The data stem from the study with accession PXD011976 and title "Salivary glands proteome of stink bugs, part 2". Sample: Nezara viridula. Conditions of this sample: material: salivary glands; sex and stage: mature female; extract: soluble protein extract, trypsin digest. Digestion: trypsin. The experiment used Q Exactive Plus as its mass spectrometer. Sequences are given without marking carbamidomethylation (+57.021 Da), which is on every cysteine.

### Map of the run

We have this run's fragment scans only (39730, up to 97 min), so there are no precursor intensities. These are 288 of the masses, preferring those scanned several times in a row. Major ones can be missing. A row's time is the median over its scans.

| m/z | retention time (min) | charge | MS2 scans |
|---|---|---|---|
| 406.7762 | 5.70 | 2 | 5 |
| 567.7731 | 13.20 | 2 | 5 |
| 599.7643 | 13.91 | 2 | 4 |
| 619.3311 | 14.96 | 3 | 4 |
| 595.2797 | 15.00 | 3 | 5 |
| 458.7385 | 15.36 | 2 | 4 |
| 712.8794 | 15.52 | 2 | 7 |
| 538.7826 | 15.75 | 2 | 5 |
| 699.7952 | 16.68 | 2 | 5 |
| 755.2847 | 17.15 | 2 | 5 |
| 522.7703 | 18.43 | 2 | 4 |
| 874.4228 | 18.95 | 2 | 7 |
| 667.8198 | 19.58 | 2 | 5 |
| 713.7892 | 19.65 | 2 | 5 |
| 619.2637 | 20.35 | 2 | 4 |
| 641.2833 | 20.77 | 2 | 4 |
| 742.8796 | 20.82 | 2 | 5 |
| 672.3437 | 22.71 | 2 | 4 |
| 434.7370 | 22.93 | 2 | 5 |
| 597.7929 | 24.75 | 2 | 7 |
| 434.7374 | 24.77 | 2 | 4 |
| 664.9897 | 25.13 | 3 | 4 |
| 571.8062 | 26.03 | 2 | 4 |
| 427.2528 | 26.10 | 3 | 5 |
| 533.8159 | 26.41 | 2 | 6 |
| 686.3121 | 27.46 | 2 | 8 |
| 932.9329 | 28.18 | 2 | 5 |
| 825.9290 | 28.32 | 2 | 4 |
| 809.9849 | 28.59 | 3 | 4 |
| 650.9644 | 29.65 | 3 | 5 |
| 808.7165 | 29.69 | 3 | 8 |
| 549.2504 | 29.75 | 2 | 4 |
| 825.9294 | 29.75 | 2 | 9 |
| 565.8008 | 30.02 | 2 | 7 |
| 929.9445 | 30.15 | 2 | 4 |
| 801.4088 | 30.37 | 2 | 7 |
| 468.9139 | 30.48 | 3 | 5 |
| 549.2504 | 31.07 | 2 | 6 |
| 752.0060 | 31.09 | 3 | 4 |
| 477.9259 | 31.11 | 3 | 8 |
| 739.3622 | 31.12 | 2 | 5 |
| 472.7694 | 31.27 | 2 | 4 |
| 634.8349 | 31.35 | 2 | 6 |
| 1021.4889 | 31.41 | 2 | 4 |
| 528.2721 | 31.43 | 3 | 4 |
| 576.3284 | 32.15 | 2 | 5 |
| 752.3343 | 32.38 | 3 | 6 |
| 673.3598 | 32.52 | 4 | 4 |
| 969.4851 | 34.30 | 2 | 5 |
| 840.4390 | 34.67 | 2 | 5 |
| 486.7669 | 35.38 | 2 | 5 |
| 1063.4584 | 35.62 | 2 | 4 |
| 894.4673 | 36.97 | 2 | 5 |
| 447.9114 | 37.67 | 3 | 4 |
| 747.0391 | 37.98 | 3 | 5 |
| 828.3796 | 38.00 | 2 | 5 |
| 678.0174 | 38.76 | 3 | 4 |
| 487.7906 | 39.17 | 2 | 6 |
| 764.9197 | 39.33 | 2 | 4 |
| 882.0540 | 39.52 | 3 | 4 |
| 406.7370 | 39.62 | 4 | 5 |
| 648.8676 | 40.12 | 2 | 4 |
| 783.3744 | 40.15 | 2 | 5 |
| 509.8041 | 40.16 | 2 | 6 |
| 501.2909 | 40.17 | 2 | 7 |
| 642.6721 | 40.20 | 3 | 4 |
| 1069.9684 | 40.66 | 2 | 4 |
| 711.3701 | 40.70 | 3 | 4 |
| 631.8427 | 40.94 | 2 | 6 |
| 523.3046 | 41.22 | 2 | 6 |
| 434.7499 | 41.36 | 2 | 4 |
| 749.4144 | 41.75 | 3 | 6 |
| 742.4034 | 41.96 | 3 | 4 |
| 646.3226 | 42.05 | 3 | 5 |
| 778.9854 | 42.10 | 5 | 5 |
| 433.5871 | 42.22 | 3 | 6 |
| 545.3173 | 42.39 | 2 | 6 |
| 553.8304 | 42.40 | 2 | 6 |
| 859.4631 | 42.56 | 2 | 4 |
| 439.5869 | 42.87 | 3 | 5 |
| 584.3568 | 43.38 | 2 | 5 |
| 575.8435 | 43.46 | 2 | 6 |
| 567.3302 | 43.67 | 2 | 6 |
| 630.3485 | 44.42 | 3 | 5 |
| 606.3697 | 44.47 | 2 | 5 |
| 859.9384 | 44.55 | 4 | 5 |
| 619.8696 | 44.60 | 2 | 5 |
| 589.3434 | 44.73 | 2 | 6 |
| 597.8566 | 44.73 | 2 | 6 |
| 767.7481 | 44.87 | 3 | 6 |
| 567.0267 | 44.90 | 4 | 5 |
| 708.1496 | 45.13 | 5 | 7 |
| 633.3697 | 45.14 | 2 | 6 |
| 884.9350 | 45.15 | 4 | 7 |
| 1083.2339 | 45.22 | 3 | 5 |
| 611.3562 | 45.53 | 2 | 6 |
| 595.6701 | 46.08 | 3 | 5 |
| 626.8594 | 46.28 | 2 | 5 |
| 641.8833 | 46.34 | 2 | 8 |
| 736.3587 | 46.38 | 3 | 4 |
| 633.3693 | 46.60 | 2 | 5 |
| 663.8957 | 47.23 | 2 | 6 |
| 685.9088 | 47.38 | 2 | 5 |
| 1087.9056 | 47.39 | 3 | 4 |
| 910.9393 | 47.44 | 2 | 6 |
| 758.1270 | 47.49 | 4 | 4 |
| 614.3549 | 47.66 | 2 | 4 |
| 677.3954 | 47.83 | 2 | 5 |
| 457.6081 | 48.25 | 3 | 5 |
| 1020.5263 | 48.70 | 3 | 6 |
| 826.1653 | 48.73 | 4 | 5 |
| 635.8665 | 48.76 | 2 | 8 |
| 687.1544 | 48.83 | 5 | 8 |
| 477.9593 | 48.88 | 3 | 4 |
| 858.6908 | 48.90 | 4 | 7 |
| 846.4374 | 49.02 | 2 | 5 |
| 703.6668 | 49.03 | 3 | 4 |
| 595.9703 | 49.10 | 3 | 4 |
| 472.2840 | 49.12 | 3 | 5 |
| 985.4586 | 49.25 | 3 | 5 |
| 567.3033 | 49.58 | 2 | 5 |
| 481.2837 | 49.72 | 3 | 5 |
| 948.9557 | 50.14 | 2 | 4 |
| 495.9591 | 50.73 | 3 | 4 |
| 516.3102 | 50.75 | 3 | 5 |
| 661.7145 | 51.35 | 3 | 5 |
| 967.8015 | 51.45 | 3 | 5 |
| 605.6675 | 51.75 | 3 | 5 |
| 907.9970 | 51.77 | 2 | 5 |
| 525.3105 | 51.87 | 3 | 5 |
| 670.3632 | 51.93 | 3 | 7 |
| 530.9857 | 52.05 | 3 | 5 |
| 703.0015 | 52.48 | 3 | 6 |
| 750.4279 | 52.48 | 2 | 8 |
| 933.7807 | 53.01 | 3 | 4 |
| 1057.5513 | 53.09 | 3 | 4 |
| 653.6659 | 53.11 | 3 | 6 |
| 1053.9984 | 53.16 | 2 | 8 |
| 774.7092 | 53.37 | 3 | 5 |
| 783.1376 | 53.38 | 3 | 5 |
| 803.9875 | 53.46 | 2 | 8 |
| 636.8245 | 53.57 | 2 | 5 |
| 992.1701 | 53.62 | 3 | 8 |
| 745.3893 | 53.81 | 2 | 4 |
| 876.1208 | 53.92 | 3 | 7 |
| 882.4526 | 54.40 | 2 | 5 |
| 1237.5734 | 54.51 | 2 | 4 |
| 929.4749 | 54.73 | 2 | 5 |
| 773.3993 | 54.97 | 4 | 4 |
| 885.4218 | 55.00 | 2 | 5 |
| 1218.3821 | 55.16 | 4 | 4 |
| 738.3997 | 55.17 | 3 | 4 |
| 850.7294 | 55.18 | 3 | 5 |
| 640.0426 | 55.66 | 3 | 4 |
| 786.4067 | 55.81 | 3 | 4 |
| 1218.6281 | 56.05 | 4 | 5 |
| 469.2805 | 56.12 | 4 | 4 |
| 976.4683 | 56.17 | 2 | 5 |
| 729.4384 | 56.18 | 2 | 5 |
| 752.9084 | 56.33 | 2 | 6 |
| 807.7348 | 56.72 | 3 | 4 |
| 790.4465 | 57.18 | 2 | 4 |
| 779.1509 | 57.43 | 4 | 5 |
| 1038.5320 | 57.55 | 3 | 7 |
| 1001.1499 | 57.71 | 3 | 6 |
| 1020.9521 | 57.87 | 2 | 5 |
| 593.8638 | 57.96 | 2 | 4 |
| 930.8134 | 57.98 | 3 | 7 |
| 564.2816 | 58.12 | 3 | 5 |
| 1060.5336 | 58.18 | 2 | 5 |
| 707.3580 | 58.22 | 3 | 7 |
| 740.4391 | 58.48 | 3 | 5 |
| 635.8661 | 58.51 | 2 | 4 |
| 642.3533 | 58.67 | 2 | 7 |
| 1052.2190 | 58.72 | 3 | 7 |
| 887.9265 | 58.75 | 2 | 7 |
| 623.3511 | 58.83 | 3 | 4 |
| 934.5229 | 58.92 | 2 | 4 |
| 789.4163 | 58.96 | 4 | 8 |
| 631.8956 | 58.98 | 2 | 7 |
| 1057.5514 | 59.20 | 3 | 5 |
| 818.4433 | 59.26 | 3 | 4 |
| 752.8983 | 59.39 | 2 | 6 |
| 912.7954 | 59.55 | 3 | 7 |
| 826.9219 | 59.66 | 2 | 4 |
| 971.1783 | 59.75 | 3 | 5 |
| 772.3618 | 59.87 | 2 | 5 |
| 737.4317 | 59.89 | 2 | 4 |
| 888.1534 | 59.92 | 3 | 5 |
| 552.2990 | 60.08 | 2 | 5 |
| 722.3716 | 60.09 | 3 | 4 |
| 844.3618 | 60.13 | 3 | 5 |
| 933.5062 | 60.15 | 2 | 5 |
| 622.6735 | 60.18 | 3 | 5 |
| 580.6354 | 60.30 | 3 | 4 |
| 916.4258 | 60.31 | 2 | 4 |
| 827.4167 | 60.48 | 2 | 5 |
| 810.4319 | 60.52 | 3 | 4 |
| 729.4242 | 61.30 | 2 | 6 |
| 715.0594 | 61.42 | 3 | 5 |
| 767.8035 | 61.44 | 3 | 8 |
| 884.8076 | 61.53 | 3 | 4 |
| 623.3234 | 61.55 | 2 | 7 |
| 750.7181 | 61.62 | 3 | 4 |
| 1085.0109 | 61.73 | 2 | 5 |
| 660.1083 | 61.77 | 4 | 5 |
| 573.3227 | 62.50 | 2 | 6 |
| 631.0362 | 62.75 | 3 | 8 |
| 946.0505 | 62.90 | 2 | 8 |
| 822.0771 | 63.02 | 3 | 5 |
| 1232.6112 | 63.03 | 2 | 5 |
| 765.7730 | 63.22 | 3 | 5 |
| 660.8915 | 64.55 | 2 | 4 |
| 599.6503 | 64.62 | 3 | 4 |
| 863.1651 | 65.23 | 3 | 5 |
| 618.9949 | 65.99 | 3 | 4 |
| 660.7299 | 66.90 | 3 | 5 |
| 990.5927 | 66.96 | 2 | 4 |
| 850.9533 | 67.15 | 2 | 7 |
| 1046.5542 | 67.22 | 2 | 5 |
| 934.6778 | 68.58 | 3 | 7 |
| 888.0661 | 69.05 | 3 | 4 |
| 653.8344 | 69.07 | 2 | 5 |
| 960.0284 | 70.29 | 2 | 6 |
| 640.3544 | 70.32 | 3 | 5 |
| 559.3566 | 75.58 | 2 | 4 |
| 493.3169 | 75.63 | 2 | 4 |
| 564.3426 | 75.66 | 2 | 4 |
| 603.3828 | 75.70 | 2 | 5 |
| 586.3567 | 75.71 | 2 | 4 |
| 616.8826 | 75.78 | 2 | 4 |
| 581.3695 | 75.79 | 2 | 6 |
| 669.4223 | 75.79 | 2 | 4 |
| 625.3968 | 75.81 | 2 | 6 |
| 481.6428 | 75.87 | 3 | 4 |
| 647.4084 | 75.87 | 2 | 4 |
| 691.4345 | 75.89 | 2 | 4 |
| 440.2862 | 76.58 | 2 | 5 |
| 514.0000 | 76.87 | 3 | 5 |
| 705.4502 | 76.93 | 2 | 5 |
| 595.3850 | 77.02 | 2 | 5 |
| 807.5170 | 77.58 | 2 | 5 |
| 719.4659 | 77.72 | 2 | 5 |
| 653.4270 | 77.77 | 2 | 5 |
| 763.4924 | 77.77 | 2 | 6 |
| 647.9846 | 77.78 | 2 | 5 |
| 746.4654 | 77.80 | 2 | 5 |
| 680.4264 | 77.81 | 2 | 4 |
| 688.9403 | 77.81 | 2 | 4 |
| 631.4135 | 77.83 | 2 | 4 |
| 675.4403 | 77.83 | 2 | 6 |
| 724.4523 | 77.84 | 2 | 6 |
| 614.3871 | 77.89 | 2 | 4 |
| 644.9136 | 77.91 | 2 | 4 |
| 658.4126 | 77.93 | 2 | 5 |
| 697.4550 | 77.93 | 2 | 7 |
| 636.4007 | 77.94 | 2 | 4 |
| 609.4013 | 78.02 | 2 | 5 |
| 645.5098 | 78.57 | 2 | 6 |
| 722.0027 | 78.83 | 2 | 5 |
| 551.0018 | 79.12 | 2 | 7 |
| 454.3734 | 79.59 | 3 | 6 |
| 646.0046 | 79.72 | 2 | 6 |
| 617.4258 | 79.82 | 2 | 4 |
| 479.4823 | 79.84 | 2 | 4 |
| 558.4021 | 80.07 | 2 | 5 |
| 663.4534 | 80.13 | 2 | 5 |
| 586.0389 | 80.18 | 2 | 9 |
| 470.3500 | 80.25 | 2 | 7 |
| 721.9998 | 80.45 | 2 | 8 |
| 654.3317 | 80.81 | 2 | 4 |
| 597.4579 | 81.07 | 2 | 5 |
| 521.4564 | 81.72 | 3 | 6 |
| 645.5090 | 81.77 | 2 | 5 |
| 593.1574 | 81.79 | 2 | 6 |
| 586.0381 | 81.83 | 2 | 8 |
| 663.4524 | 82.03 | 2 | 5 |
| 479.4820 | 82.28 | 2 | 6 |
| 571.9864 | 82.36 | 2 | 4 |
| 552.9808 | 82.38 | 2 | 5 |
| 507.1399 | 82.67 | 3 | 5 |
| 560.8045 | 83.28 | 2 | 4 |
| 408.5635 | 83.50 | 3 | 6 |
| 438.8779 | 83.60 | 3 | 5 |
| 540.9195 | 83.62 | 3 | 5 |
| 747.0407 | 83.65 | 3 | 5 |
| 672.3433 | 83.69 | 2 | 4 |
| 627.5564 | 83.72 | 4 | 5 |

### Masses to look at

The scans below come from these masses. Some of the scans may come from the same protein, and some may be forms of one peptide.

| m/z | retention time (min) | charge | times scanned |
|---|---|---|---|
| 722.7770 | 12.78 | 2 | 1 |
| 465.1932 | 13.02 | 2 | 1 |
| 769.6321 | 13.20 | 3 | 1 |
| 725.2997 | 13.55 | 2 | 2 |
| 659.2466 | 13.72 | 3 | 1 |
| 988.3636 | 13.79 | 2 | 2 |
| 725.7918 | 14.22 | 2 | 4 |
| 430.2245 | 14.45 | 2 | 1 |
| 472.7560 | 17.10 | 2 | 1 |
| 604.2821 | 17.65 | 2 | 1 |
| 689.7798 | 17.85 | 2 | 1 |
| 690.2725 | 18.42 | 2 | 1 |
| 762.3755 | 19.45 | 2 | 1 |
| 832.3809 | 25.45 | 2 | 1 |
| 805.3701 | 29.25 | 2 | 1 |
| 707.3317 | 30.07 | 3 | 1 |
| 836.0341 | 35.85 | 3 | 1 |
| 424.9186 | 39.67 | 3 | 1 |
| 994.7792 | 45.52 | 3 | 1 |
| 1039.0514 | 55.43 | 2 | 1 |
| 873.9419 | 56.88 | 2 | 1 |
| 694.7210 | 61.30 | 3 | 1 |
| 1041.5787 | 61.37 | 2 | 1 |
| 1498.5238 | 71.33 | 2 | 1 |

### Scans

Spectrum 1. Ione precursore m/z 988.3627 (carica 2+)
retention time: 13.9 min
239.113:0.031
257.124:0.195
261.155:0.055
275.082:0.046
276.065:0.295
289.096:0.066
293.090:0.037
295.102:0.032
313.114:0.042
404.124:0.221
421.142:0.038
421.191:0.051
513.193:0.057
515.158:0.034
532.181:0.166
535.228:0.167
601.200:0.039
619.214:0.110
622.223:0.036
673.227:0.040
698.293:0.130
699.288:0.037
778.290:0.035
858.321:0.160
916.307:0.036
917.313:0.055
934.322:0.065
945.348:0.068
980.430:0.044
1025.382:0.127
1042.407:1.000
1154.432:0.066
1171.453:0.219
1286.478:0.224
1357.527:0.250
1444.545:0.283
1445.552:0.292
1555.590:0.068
Matched peaks: 261.155 y2, 421.191 y3, 535.228 y4, 698.293 y5, 858.321 y6, 945.348 y7, 1042.407 y8, 1171.453 y9, 1286.478 y10, 1357.527 y11, 1444.545 y12, 276.065 b2, 404.124 b3, 532.181 b4, 619.214 b5, 934.322 b8, 1025.382 y8-NH3, 513.193 y8-NH3^2, 1154.432 y9-NH3, 1555.590 y13-NH3, 778.290 y13-NH3^2, 515.158 b4-NH3, 601.200 b5-H2O, 673.227 b6-NH3, 916.307 b8-H2O, 257.124 int QQ, 275.082 int NC, 289.096 int CQ, 1445.552 y12+i
Hits:
#1 DCQQSADEPSCYNCNK [0.99]
Protein: CCHC-type domain-containing protein (NEZAVI_LOCUS10649, A0A9P0MQX6)

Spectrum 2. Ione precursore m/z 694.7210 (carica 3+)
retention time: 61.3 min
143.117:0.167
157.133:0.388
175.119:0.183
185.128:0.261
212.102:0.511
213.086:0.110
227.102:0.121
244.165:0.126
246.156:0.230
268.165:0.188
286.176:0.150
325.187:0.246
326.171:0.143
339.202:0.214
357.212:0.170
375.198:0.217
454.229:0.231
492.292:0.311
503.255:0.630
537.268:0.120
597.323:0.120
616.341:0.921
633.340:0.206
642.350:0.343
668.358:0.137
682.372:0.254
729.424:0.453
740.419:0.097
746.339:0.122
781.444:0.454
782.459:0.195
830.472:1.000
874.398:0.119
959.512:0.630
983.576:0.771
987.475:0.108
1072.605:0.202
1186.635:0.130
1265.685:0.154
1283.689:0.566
Matched peaks: 175.119 y1, 246.156 y2, 375.198 y3, 503.255 y4, 616.341 y5, 729.424 y6, 830.472 y7, 959.512 y8, 1072.605 y9, 1186.635 y10, 1283.689 y11, 642.350 y11^2, 185.128 b2, 286.176 b3, 357.212 b4, 1265.685 y11-H2O, 633.340 y11-H2O^2, 268.165 b3-H2O, 339.202 b4-H2O, 682.372 b7-H2O, 781.444 b8-H2O, 157.133 a2, 212.102 int PN, 325.187 int PNI, 454.229 int PNIE, 668.358 int PNIETL
Hits:
#1 ALTALETVPNIETLLQEAR [0.99]
Protein: Laminin EGF-like domain-containing protein (NEZAVI_LOCUS1048, A0A9P0GXG3)

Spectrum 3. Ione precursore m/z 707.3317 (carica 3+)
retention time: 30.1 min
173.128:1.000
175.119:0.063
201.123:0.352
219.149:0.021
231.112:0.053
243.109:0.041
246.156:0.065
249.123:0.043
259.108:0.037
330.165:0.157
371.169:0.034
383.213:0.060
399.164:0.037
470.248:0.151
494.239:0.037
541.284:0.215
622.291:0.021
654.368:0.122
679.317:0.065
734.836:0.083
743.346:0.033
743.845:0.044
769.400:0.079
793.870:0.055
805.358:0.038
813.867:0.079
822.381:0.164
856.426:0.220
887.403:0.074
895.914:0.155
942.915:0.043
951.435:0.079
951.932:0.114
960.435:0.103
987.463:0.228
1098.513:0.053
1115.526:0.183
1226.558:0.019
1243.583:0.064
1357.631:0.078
Matched peaks: 175.119 y1, 246.156 y2, 383.213 y3, 470.248 y4, 541.284 y5, 654.368 y6, 769.400 y7, 856.426 y8, 987.463 y9, 494.239 y9^2, 1115.526 y10, 1243.583 y11, 622.291 y11^2, 1357.631 y12, 679.317 y12^2, 743.346 y13^2, 793.870 y14^2, 822.381 y15^2, 895.914 y16^2, 960.435 y17^2, 201.123 b2, 330.165 b3, 1226.558 y11-NH3, 734.836 y13-NH3^2, 813.867 y15-NH3^2, 887.403 y16-NH3^2, 951.435 y17-H2O^2, 173.128 a2, 243.109 int QN, 371.169 int QNQ, 743.845 y13^2+i, 951.932 y17-H2O^2+i
Hits:
#1 SIEFGTQNQQMSDIASHAR [0.99]
Protein: Laminin EGF-like domain-containing protein (NEZAVI_LOCUS1048, A0A9P0GXG3)

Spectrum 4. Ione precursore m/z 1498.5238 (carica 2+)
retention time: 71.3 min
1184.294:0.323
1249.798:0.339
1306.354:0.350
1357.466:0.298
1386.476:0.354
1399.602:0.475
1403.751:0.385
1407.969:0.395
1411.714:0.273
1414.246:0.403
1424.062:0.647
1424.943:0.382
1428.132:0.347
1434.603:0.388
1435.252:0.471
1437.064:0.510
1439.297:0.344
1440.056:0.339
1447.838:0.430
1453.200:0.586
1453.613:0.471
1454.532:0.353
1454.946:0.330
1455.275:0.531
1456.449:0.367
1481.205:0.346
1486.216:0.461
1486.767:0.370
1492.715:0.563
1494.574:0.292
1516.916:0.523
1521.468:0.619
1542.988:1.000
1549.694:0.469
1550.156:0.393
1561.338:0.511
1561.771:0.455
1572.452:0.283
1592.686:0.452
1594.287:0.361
Matched peaks: no assignments
Hits: unknown

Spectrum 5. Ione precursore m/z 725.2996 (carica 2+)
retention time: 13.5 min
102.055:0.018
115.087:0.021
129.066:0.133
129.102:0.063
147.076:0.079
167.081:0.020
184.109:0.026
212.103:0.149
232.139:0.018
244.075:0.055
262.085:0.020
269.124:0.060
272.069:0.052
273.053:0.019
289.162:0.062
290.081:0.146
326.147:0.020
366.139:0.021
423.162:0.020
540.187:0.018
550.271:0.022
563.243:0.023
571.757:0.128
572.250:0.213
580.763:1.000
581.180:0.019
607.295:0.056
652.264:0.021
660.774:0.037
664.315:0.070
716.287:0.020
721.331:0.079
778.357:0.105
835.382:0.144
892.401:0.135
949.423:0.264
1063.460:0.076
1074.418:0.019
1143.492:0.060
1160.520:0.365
Matched peaks: 232.139 y2, 289.162 y3, 550.271 y6, 607.295 y7, 664.315 y8, 721.331 y9, 778.357 y10, 835.382 y11, 892.401 y12, 949.423 y13, 1063.460 y14, 1160.520 y15, 580.763 y15^2, 660.774 y16^2, 290.081 b2, 1143.492 y15-NH3, 572.250 y15-NH3^2, 652.264 y16-NH3^2, 272.069 b2-H2O, 540.187 b5-H2O, 102.055 a1, 262.085 a2, 716.287 prec-H2O^2, 184.109 int PN-CO, 212.103 int PN, 269.124 int PNG, 326.147 int PNGG
Hits:
#1 ECPNGGGGGGGGGFGGR [0.99]
Protein: CCHC-type domain-containing protein (NEZAVI_LOCUS10649, A0A9P0MQX6)

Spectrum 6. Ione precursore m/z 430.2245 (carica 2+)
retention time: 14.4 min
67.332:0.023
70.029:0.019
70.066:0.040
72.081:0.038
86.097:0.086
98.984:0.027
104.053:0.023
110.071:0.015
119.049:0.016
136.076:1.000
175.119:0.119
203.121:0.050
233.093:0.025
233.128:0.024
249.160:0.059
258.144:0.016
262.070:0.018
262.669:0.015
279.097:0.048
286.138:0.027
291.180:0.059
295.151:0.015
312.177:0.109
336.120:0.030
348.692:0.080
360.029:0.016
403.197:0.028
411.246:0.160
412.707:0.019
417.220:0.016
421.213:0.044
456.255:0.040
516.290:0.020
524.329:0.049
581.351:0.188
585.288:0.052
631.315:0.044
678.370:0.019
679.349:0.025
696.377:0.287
Matched peaks: no assignments
Hits: no peptide assigned

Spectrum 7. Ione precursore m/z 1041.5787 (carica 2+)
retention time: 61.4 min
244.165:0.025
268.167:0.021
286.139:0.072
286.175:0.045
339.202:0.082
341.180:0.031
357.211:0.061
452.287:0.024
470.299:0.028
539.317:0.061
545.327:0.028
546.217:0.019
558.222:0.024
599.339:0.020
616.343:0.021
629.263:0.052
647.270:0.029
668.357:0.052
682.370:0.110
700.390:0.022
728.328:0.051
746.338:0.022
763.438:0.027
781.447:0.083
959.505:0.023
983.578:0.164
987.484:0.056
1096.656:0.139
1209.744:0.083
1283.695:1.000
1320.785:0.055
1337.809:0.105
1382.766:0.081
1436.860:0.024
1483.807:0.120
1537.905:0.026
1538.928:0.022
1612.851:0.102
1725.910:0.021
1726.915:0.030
The same neutral mass as scan 2, in a different charge state and at about the same time. Recurring here: scan 2's b3, b4, y5, y8 and y11.
Matched peaks: 616.343 y5, 959.505 y8, 1283.695 y11, 1382.766 y12, 1483.807 y13, 1612.851 y14, 1725.910 y15, 286.175 b3, 357.211 b4, 470.299 b5, 599.339 b6, 700.390 b7, 268.167 b3-H2O, 339.202 b4-H2O, 452.287 b5-H2O, 682.370 b7-H2O, 781.447 b8-H2O, 668.357 int PNIETL, 1726.915 y15+i
Hits:
#1 ALTALETVPNIETLLQEAR [0.90]
Protein: Laminin EGF-like domain-containing protein (NEZAVI_LOCUS1048, A0A9P0GXG3)

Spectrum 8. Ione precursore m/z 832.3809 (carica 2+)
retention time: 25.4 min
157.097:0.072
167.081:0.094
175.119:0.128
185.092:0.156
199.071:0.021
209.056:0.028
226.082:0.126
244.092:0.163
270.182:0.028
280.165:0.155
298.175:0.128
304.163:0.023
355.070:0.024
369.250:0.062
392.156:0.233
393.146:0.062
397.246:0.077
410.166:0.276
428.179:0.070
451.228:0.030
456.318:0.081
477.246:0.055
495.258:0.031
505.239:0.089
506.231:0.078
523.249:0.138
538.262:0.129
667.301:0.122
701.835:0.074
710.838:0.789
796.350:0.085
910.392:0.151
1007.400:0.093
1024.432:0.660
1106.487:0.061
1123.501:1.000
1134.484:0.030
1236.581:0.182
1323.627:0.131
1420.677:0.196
Matched peaks: 175.119 y1, 304.163 y2, 451.228 y3, 538.262 y4, 667.301 y5, 796.350 y6, 910.392 y7, 1024.432 y8, 1123.501 y9, 1236.581 y10, 1323.627 y11, 1420.677 y12, 710.838 y12^2, 244.092 b2, 428.179 b4, 1007.400 y8-NH3, 1106.487 y9-NH3, 701.835 y12-H2O^2, 226.082 b2-H2O, 410.166 b4-H2O, 523.249 b5-H2O, 157.097 int PS-CO, 167.081 int PS-H2O, 185.092 int PS, 280.165 int PSI-H2O, 298.175 int PSI, 397.246 int PSIV
Hits:
#1 ENPSIVNNEESFER [0.99]
Protein: Laminin EGF-like domain-containing protein (NEZAVI_LOCUS1048, A0A9P0GXG3)

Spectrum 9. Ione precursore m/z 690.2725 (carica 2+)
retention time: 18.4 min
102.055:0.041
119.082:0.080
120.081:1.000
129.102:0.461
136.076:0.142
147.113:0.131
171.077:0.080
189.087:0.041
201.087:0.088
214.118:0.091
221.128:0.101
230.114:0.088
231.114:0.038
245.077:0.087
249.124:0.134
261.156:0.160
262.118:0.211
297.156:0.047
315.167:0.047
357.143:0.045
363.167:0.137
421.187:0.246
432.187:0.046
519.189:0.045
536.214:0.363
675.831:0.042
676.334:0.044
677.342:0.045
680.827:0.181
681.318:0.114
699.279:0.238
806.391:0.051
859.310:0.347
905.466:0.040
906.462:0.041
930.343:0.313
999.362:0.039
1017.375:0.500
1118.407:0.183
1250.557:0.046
Matched peaks: 147.113 y1, 261.156 y2, 421.187 y3, 536.214 y4, 699.279 y5, 859.310 y6, 930.343 y7, 1017.375 y8, 262.118 b3, 363.167 b4, 129.102 y1-H2O, 519.189 y4-NH3, 999.362 y8-H2O, 432.187 b5-H2O, 171.077 int TS-H2O, 189.087 int TS, 221.128 int FT-CO, 231.114 int FT-H2O, 249.124 int FT, 120.081 Imm-F, 136.076 Imm-Y
Hits:
#1 GGFTSACYN(+0.98)CNK [0.98]
Protein: CCHC-type domain-containing protein (NEZAVI_LOCUS10649, A0A9P0MQX6)

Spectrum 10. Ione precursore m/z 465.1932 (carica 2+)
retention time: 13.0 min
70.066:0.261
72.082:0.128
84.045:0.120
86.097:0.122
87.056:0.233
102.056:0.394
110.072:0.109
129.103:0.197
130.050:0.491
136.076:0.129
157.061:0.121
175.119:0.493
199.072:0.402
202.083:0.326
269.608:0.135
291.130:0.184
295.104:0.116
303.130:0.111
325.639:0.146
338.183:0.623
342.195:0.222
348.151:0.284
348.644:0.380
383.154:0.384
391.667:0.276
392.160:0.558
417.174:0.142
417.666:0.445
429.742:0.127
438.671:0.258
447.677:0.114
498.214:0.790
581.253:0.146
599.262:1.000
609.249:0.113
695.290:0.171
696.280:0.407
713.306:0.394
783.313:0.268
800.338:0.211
Matched peaks: 175.119 y1, 338.183 y2, 498.214 y3, 599.262 y4, 713.306 y5, 800.338 y6, 130.050 b1, 581.253 y4-H2O, 291.130 y4-H2O^2, 695.290 y5-H2O, 696.280 y5-NH3, 348.151 y5-H2O^2, 348.644 y5-NH3^2, 783.313 y6-NH3, 391.667 y6-H2O^2, 392.160 y6-NH3^2, 199.072 b2-H2O, 102.056 a1, 303.130 a3, 202.083 int SN, 87.056 Imm-N, 136.076 Imm-Y
Hits:
#1 (+42.01)-SSNTCYR [0.99]
Protein: CCHC-type domain-containing protein (NEZAVI_LOCUS10649, A0A9P0MQX6)

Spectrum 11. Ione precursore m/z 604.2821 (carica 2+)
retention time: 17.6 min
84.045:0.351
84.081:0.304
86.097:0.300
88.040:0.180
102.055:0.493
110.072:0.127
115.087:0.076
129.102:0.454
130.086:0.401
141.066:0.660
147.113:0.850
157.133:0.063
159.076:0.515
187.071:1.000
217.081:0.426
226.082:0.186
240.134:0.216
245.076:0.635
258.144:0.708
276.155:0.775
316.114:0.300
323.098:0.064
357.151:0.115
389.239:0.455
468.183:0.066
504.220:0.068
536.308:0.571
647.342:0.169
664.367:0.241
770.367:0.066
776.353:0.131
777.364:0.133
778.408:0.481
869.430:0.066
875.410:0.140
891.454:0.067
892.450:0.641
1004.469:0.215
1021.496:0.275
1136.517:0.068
Matched peaks: 147.113 y1, 276.155 y2, 389.239 y3, 536.308 y4, 664.367 y5, 778.408 y6, 892.450 y7, 1021.496 y8, 1136.517 y9, 187.071 b2, 316.114 b3, 129.102 y1-H2O, 130.086 y1-NH3, 258.144 y2-H2O, 647.342 y5-NH3, 1004.469 y8-NH3, 159.076 a2, 217.081 int DE-CO, 245.076 int DE, 357.151 int NNQ, 504.220 int NNQF, 84.045 Imm-E-H2O, 84.081 Imm-K-NH3, 86.097 Imm-L/I, 88.040 Imm-D, 102.055 Imm-E
Hits:
#1 ADENNQFIEK [0.99]
Protein: Laminin EGF-like domain-containing protein (NEZAVI_LOCUS1048, A0A9P0GXG3)

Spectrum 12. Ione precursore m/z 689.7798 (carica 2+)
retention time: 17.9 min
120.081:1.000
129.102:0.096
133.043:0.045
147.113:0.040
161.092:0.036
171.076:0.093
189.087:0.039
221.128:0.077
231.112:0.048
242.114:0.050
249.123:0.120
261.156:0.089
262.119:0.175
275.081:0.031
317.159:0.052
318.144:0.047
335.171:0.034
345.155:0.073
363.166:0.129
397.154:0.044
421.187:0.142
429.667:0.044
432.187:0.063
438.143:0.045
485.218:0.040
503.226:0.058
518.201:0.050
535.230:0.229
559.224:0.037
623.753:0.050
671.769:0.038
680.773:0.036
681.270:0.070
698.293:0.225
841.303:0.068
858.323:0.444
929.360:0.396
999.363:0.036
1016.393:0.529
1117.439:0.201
Relative to scan 9, the neutral mass is about 0.99 Da lighter. Shared peaks include scan 9's b3, b4, y1, y2 and y3. Moved by the same mass: that scan's y4 to 535.230, y5 to 698.293, y6 to 858.323, y7 to 929.360, y8 to 1016.393.
Matched peaks: 147.113 y1, 261.156 y2, 421.187 y3, 535.230 y4, 698.293 y5, 858.323 y6, 429.667 y6^2, 929.360 y7, 1016.393 y8, 1117.439 y9, 559.224 y9^2, 262.119 b3, 363.166 b4, 681.270 b7, 129.102 y1-H2O, 518.201 y4-NH3, 841.303 y6-NH3, 999.363 y8-NH3, 623.753 y10-H2O^2, 345.155 b4-H2O, 432.187 b5-H2O, 503.226 b6-H2O, 335.171 a4, 680.773 prec-H2O^2, 161.092 int TS-CO, 171.076 int TS-H2O, 189.087 int TS, 221.128 int FT-CO, 231.112 int FT-H2O, 249.123 int FT, 275.081 int NC, 438.143 int CYN, 120.081 Imm-F, 133.043 Imm-C(cam)
Hits:
#1 GGFTSACYNCNK [0.99]
Protein: CCHC-type domain-containing protein (NEZAVI_LOCUS10649, A0A9P0MQX6)

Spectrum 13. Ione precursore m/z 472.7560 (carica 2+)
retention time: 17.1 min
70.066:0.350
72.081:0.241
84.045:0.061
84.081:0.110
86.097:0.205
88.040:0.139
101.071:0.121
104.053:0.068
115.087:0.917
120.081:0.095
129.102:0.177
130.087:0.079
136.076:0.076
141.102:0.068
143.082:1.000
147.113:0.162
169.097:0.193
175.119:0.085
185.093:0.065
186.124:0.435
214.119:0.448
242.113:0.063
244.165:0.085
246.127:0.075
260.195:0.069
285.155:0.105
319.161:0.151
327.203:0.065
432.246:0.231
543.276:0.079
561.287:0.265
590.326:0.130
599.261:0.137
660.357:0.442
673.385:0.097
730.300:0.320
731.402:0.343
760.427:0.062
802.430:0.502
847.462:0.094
Matched peaks: 147.113 y1, 319.161 y3, 432.246 y4, 561.287 y5, 660.357 y6, 802.430 y8, 143.082 b2, 214.119 b3, 285.155 b4, 129.102 y1-H2O, 130.087 y1-NH3, 543.276 y5-H2O, 115.087 a2, 186.124 a3, 72.081 Imm-V, 84.045 Imm-E-H2O, 84.081 Imm-K-NH3, 86.097 Imm-L/I, 88.040 Imm-D
Hits:
#1 AAAAVELGDK [0.99]
Protein: Laminin EGF-like domain-containing protein (NEZAVI_LOCUS1048, A0A9P0GXG3)

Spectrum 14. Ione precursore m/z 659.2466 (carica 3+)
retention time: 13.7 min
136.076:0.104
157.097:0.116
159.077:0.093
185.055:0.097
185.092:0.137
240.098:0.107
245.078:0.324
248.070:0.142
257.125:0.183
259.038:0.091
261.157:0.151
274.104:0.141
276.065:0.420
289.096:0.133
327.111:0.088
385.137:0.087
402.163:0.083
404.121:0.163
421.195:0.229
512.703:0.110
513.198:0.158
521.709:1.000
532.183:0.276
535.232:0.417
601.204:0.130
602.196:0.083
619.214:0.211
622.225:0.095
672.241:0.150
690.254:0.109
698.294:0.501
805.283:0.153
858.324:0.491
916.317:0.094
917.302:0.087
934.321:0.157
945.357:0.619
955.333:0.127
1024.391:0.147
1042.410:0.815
The same neutral mass as scan 1, at another charge and at about the same time. Recurring here: scan 1's b5, b8, y2, y4, y5, y6, y7 and y8.
Matched peaks: 261.157 y2, 535.232 y4, 698.294 y5, 858.324 y6, 945.357 y7, 1042.410 y8, 521.709 y8^2, 276.065 b2, 404.121 b3, 532.183 b4, 619.214 b5, 690.254 b6, 805.283 b7, 934.321 b8, 1024.391 y8-H2O, 512.703 y8-H2O^2, 513.198 y8-NH3^2, 601.204 b5-H2O, 672.241 b6-H2O, 916.317 b8-H2O, 917.302 b8-NH3, 248.070 a2, 157.097 int PS-CO, 159.077 int SA, 185.092 int PS, 245.078 int DE, 257.125 int QQ, 274.104 int SAD, 289.096 int CQ, 402.163 int QSAD, 136.076 Imm-Y
Hits:
#1 DCQQSADEPSCYNCNK [0.99]
Protein: CCHC-type domain-containing protein (NEZAVI_LOCUS10649, A0A9P0MQX6)

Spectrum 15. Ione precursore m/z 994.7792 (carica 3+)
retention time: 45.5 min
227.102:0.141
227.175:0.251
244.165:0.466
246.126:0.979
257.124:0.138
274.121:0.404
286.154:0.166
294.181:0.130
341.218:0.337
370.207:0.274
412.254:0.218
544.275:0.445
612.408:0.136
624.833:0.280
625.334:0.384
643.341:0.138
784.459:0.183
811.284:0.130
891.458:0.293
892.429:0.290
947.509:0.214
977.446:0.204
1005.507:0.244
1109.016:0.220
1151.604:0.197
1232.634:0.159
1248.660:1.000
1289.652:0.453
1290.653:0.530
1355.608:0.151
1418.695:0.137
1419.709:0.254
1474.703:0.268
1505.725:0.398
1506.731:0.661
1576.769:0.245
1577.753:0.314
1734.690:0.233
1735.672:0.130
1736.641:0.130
Matched peaks: 244.165 y2, 612.408 y6, 784.459 y8, 947.509 y9, 1151.604 y11, 1248.660 y12, 624.833 y12^2, 274.121 b2, 811.284 b13^2, 246.126 a2, 625.334 y12^2+i
Hits:
#1 CIYNTDGPHCDQCLPGFYGDALALPK [0.90]
Protein: Laminin EGF-like domain-containing protein (NEZAVI_LOCUS1048, A0A9P0GXG3)
Apparently also in the isolation window: IINAASEGGANVFTVSYFK [z=2] - 227.175 b2, 294.181 y2, 341.218 b3, 412.254 b4, 544.275 y4, 643.341 y5, 891.458 y7, 1232.634 y11, 1289.652 y12, 1418.695 y13, 1505.725 y14, 1576.769 y15

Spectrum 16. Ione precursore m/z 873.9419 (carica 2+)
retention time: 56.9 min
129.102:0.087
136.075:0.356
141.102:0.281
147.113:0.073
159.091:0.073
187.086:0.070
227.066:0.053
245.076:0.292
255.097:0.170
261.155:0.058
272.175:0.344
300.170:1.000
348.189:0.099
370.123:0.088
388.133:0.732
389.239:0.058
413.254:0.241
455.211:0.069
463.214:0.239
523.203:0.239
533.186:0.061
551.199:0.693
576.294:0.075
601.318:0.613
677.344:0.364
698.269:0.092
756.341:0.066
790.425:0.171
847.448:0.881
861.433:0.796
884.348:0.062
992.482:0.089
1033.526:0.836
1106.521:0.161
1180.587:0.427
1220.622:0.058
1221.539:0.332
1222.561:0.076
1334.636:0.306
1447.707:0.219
Matched peaks: 147.113 y1, 389.239 y3, 601.318 y5, 861.433 y7, 992.482 y8, 1106.521 y9, 1221.539 y10, 1334.636 y11, 1447.707 y12, 300.170 b2, 413.254 b3, 129.102 y1-H2O, 272.175 a2, 455.211 int PDLE, 136.075 Imm-Y, 159.091 Imm-W
Hits:
#1 LWLLDNMPYPDLEK [0.99]
Protein: Geranylgeranyl transferase type-2 subunit alpha (NEZAVI_LOCUS492, A0A9P0E5Y8)

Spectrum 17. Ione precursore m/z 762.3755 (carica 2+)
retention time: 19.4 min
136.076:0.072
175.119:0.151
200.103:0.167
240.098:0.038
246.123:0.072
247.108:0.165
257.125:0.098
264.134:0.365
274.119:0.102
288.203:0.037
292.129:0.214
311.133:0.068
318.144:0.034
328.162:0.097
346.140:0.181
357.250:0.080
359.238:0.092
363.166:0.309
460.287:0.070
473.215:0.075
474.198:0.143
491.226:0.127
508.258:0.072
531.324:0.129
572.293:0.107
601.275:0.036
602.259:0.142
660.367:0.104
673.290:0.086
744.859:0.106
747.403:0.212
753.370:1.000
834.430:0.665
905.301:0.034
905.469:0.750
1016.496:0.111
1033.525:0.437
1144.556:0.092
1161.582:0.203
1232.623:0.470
Matched peaks: 175.119 y1, 288.203 y2, 359.238 y3, 460.287 y4, 531.324 y5, 660.367 y6, 747.403 y7, 834.430 y8, 905.469 y9, 1033.525 y10, 1161.582 y11, 1232.623 y12, 292.129 b2, 363.166 b3, 491.226 b4, 1016.496 y10-NH3, 508.258 y10-H2O^2, 1144.556 y11-NH3, 572.293 y11-H2O^2, 274.119 b2-H2O, 346.140 b3-NH3, 473.215 b4-H2O, 474.198 b4-NH3, 601.275 b5-H2O, 602.259 b5-NH3, 673.290 b6-NH3, 264.134 a2, 753.370 prec-H2O^2, 200.103 int AQ, 257.125 int QQ, 328.162 int AQQ, 136.076 Imm-Y
Hits:
#1 QYAQQASSEATAIR [0.99]
Protein: Laminin EGF-like domain-containing protein (NEZAVI_LOCUS1048, A0A9P0GXG3)

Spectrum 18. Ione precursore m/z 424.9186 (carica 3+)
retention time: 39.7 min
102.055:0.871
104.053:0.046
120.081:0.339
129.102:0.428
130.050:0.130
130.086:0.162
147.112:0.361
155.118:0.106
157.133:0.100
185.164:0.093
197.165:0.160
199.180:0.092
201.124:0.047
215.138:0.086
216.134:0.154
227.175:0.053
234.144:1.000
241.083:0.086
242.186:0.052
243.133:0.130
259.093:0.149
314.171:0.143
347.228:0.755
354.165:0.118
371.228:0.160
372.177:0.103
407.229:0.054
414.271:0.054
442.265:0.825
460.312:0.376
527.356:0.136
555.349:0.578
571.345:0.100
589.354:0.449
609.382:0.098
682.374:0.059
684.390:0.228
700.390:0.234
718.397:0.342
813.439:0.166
Matched peaks: 147.112 y1, 234.144 y2, 347.228 y3, 460.312 y4, 589.354 y5, 718.397 y6, 242.186 b2, 371.228 b3, 442.265 b4, 555.349 b5, 684.390 b6, 813.439 b7, 129.102 y1-H2O, 130.086 y1-NH3, 216.134 y2-H2O, 571.345 y5-H2O, 700.390 y6-H2O, 414.271 a4, 527.356 a5, 199.180 int IL-CO, 201.124 int LS, 215.138 int LE-CO, 227.175 int IL, 241.083 int EE-H2O, 243.133 int LE, 259.093 int EE, 314.171 int LEA, 354.165 int LEE-H2O, 372.177 int LEE, 102.055 Imm-E
Hits:
#1 KLEALEEILSK [0.99]
Protein: Laminin EGF-like domain-containing protein (NEZAVI_LOCUS1048, A0A9P0GXG3)

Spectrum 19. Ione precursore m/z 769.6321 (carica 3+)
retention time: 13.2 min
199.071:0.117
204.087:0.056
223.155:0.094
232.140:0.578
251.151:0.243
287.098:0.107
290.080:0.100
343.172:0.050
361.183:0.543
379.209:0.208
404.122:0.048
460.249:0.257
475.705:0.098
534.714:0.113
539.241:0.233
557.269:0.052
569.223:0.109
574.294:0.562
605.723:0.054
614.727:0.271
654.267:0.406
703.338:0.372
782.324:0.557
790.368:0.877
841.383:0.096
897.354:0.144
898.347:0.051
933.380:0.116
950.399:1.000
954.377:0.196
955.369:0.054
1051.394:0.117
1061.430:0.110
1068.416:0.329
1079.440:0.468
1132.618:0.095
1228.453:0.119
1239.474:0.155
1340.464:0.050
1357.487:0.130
Matched peaks: 232.140 y2, 361.183 y3, 460.249 y4, 574.294 y5, 703.338 y6, 790.368 y7, 950.399 y8, 475.705 y8^2, 1079.440 y9, 1239.474 y10, 251.151 b2, 379.209 b3, 539.241 b4, 654.267 b5, 782.324 b6, 897.354 b7, 954.377 b8, 1068.416 b9, 534.714 b9^2, 1228.453 b10, 614.727 b10^2, 1357.487 b11, 343.172 y3-H2O, 557.269 y5-NH3, 933.380 y8-NH3, 1061.430 y9-H2O, 1051.394 b9-NH3, 605.723 b10-H2O^2, 1340.464 b11-NH3, 223.155 a2, 287.098 int N(+0.98)GN, 290.080 int CE, 404.122 int QCD
Hits:
#1 HLQCDQN(+0.98)GNCECSENVEGR [0.99]
Protein: Laminin EGF-like domain-containing protein (NEZAVI_LOCUS1048, A0A9P0GXG3)

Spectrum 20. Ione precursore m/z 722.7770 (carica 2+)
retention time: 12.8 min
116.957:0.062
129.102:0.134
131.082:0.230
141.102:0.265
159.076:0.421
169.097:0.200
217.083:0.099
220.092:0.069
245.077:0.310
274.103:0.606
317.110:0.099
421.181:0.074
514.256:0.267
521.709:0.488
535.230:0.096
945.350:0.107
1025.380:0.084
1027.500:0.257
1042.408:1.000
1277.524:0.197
Against scan 1, this peptide measures about 531.17 Da lighter. Shared peaks include scan 1's y4, y7 and y8.
Matched peaks: 535.230 y4, 945.350 y7, 1042.408 y8, 521.709 y8^2, 159.076 b2, 274.103 b3, 129.102 y1-H2O, 1025.380 y8-NH3, 131.082 a2, 217.083 int DE-CO, 245.077 int DE
Hits:
#1 SADEPSCYNCNK [0.99]
Protein: CCHC-type domain-containing protein (NEZAVI_LOCUS10649, A0A9P0MQX6)

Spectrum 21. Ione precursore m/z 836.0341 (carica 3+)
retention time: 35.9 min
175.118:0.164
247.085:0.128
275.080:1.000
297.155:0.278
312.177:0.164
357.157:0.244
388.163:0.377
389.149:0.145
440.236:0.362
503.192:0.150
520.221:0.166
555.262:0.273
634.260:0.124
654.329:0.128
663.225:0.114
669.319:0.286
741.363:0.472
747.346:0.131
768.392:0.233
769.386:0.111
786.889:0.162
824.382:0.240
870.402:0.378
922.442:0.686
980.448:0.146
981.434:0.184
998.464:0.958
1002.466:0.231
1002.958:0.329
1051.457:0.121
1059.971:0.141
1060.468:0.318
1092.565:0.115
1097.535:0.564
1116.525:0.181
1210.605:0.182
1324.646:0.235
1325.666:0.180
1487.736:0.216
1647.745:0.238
Matched peaks: 175.118 y1, 312.177 y2, 440.236 y3, 555.262 y4, 654.329 y5, 741.363 y6, 870.402 y7, 998.464 y8, 1097.535 y9, 1210.605 y10, 1324.646 y11, 1487.736 y12, 1647.745 y13, 824.382 y13^2, 922.442 y15^2, 1002.466 y16^2, 1059.971 y17^2, 1116.525 y18^2, 275.080 b2, 388.163 b3, 503.192 b4, 663.225 b5, 980.448 y8-H2O, 981.434 y8-NH3, 1051.457 y17-NH3^2, 247.085 a2, 357.157 int CPV, 389.149 int CID, 520.221 int PVCY, 634.260 int PVCYN, 747.346 int PVCYNL, 1060.468 y17^2+i
Hits:
#1 NCIDCPVCYNLVQESVDQHR [0.99]
Protein: Laminin EGF-like domain-containing protein (NEZAVI_LOCUS1048, A0A9P0GXG3)

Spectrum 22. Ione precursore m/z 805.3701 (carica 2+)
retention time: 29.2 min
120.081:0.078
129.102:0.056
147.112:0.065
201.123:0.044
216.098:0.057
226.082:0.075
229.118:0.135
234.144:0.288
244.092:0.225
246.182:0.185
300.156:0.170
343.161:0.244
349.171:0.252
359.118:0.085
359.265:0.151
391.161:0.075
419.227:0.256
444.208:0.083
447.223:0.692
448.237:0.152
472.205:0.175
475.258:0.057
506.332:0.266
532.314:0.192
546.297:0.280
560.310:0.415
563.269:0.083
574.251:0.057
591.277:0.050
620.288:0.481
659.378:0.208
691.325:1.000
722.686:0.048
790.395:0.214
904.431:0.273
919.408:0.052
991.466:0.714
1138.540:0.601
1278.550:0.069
Matched peaks: 147.112 y1, 234.144 y2, 349.171 y3, 448.237 y4, 563.269 y5, 620.288 y6, 691.325 y7, 790.395 y8, 904.431 y9, 991.466 y10, 1138.540 y11, 229.118 b2, 343.161 b3, 472.205 b4, 919.408 b8, 129.102 y1-H2O, 444.208 y9-NH3^2, 201.123 a2, 216.098 int NE-CO, 226.082 int NE-H2O, 244.092 int NE, 359.118 int DNE, 391.161 int NEF, 120.081 Imm-F
Hits:
#1 LDNEFSNVAGDVDSK [0.99]
Protein: Laminin EGF-like domain-containing protein (NEZAVI_LOCUS1048, A0A9P0GXG3)

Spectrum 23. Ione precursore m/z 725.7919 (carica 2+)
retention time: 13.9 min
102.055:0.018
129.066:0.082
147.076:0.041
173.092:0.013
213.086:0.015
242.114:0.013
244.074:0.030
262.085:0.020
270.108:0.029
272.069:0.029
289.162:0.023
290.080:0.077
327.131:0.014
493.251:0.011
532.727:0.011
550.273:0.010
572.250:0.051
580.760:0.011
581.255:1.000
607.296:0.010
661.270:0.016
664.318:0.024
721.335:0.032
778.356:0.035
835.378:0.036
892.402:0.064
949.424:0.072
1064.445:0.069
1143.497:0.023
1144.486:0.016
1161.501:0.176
Compared with scan 5, this peptide measures about 0.98 Da heavier. Recurring here: scan 5's y6, y7, y8, y9, y10, y11, y12 and y13. Moved by the same mass, divided by the ion's charge: that scan's y14 to 1064.445, y15 to 1161.501, y15^2 to 581.255, y16^2 to 661.270.
Matched peaks: 289.162 y3, 493.251 y5, 550.273 y6, 607.296 y7, 664.318 y8, 721.335 y9, 778.356 y10, 835.378 y11, 892.402 y12, 949.424 y13, 1064.445 y14, 532.727 y14^2, 1161.501 y15, 581.255 y15^2, 661.270 y16^2, 290.080 b2, 1144.486 y15-NH3, 272.069 b2-H2O, 102.055 a1, 262.085 a2, 213.086 int PN(+0.98), 270.108 int PN(+0.98)G, 327.131 int PN(+0.98)GG
Hits:
#1 ECPN(+0.98)GGGGGGGGGFGGR [0.99]
Protein: CCHC-type domain-containing protein (NEZAVI_LOCUS10649, A0A9P0MQX6)

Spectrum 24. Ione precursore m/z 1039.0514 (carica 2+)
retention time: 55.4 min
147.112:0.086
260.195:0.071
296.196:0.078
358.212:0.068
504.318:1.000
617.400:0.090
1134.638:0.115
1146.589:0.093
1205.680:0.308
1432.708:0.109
Matched peaks: 147.112 y1, 260.195 y2, 504.318 y4, 617.400 y5, 1134.638 y10, 1205.680 y11, 296.196 b3-H2O, 358.212 int IPF
Hits:
#1 LSLCGNNLASSETIIPFLK [0.90]
Protein: Geranylgeranyl transferase type-2 subunit alpha (NEZAVI_LOCUS492, A0A9P0E5Y8)

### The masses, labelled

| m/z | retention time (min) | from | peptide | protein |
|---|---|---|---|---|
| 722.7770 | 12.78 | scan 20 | SADEPSCYNCNK | CCHC-type domain-containing protein (A0A9P0MQX6) |
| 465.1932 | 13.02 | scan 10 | (+42.01)-SSNTCYR | CCHC-type domain-containing protein (A0A9P0MQX6) |
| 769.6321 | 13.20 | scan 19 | HLQCDQN(+0.98)GNCECSENVEGR | Laminin EGF-like domain-containing protein (A0A9P0GXG3) |
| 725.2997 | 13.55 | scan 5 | ECPNGGGGGGGGGFGGR | CCHC-type domain-containing protein (A0A9P0MQX6) |
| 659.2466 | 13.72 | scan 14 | DCQQSADEPSCYNCNK | CCHC-type domain-containing protein (A0A9P0MQX6) |
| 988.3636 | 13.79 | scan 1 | DCQQSADEPSCYNCNK | CCHC-type domain-containing protein (A0A9P0MQX6) |
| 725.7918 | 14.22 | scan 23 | ECPN(+0.98)GGGGGGGGGFGGR | CCHC-type domain-containing protein (A0A9P0MQX6) |
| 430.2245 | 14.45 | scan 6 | unknown | - |
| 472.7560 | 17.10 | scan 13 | AAAAVELGDK | Laminin EGF-like domain-containing protein (A0A9P0GXG3) |
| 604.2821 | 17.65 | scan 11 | ADENNQFIEK | Laminin EGF-like domain-containing protein (A0A9P0GXG3) |
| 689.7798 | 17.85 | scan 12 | GGFTSACYNCNK | CCHC-type domain-containing protein (A0A9P0MQX6) |
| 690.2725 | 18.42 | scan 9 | GGFTSACYN(+0.98)CNK | CCHC-type domain-containing protein (A0A9P0MQX6) |
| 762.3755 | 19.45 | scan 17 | QYAQQASSEATAIR | Laminin EGF-like domain-containing protein (A0A9P0GXG3) |
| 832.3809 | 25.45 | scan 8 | ENPSIVNNEESFER | Laminin EGF-like domain-containing protein (A0A9P0GXG3) |
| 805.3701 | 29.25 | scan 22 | LDNEFSNVAGDVDSK | Laminin EGF-like domain-containing protein (A0A9P0GXG3) |
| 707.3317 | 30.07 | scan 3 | SIEFGTQNQQMSDIASHAR | Laminin EGF-like domain-containing protein (A0A9P0GXG3) |
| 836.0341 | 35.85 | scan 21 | NCIDCPVCYNLVQESVDQHR | Laminin EGF-like domain-containing protein (A0A9P0GXG3) |
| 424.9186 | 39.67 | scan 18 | KLEALEEILSK | Laminin EGF-like domain-containing protein (A0A9P0GXG3) |
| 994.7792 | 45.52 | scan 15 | CIYNTDGPHCDQCLPGFYGDALALPK | Laminin EGF-like domain-containing protein (A0A9P0GXG3) |
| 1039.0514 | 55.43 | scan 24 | LSLCGNNLASSETIIPFLK | Geranylgeranyl transferase type-2 subunit alpha (A0A9P0E5Y8) |
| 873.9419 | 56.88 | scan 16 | LWLLDNMPYPDLEK | Geranylgeranyl transferase type-2 subunit alpha (A0A9P0E5Y8) |
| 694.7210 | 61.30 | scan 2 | ALTALETVPNIETLLQEAR | Laminin EGF-like domain-containing protein (A0A9P0GXG3) |
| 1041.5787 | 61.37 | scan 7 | ALTALETVPNIETLLQEAR | Laminin EGF-like domain-containing protein (A0A9P0GXG3) |
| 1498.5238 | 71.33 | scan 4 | unknown | - |

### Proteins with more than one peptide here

- Scans 1, 5, 9, 10, 12, 14, 20 and 23: 5 peptides of CCHC-type domain-containing protein (NEZAVI_LOCUS10649, A0A9P0MQX6). These scans cover residues 2-8, 18-34, 71-86 and 103-114 of its 146 residues.
- Scans 2, 3, 7, 8, 11, 13, 15, 17, 18, 19, 21 and 22: 11 peptides of Laminin EGF-like domain-containing protein (NEZAVI_LOCUS1048, A0A9P0GXG3). These scans cover residues 102-127, 249-267, 282-301, 316-329, 365-375, 430-448, 569-583, 615-624, 650-668, 698-711 and 749-758 of its 875 residues.
- Scans 16 and 24: 2 peptides of Geranylgeranyl transferase type-2 subunit alpha (NEZAVI_LOCUS492, A0A9P0E5Y8). These scans cover residues 113-126 and 477-495 of its 527 residues.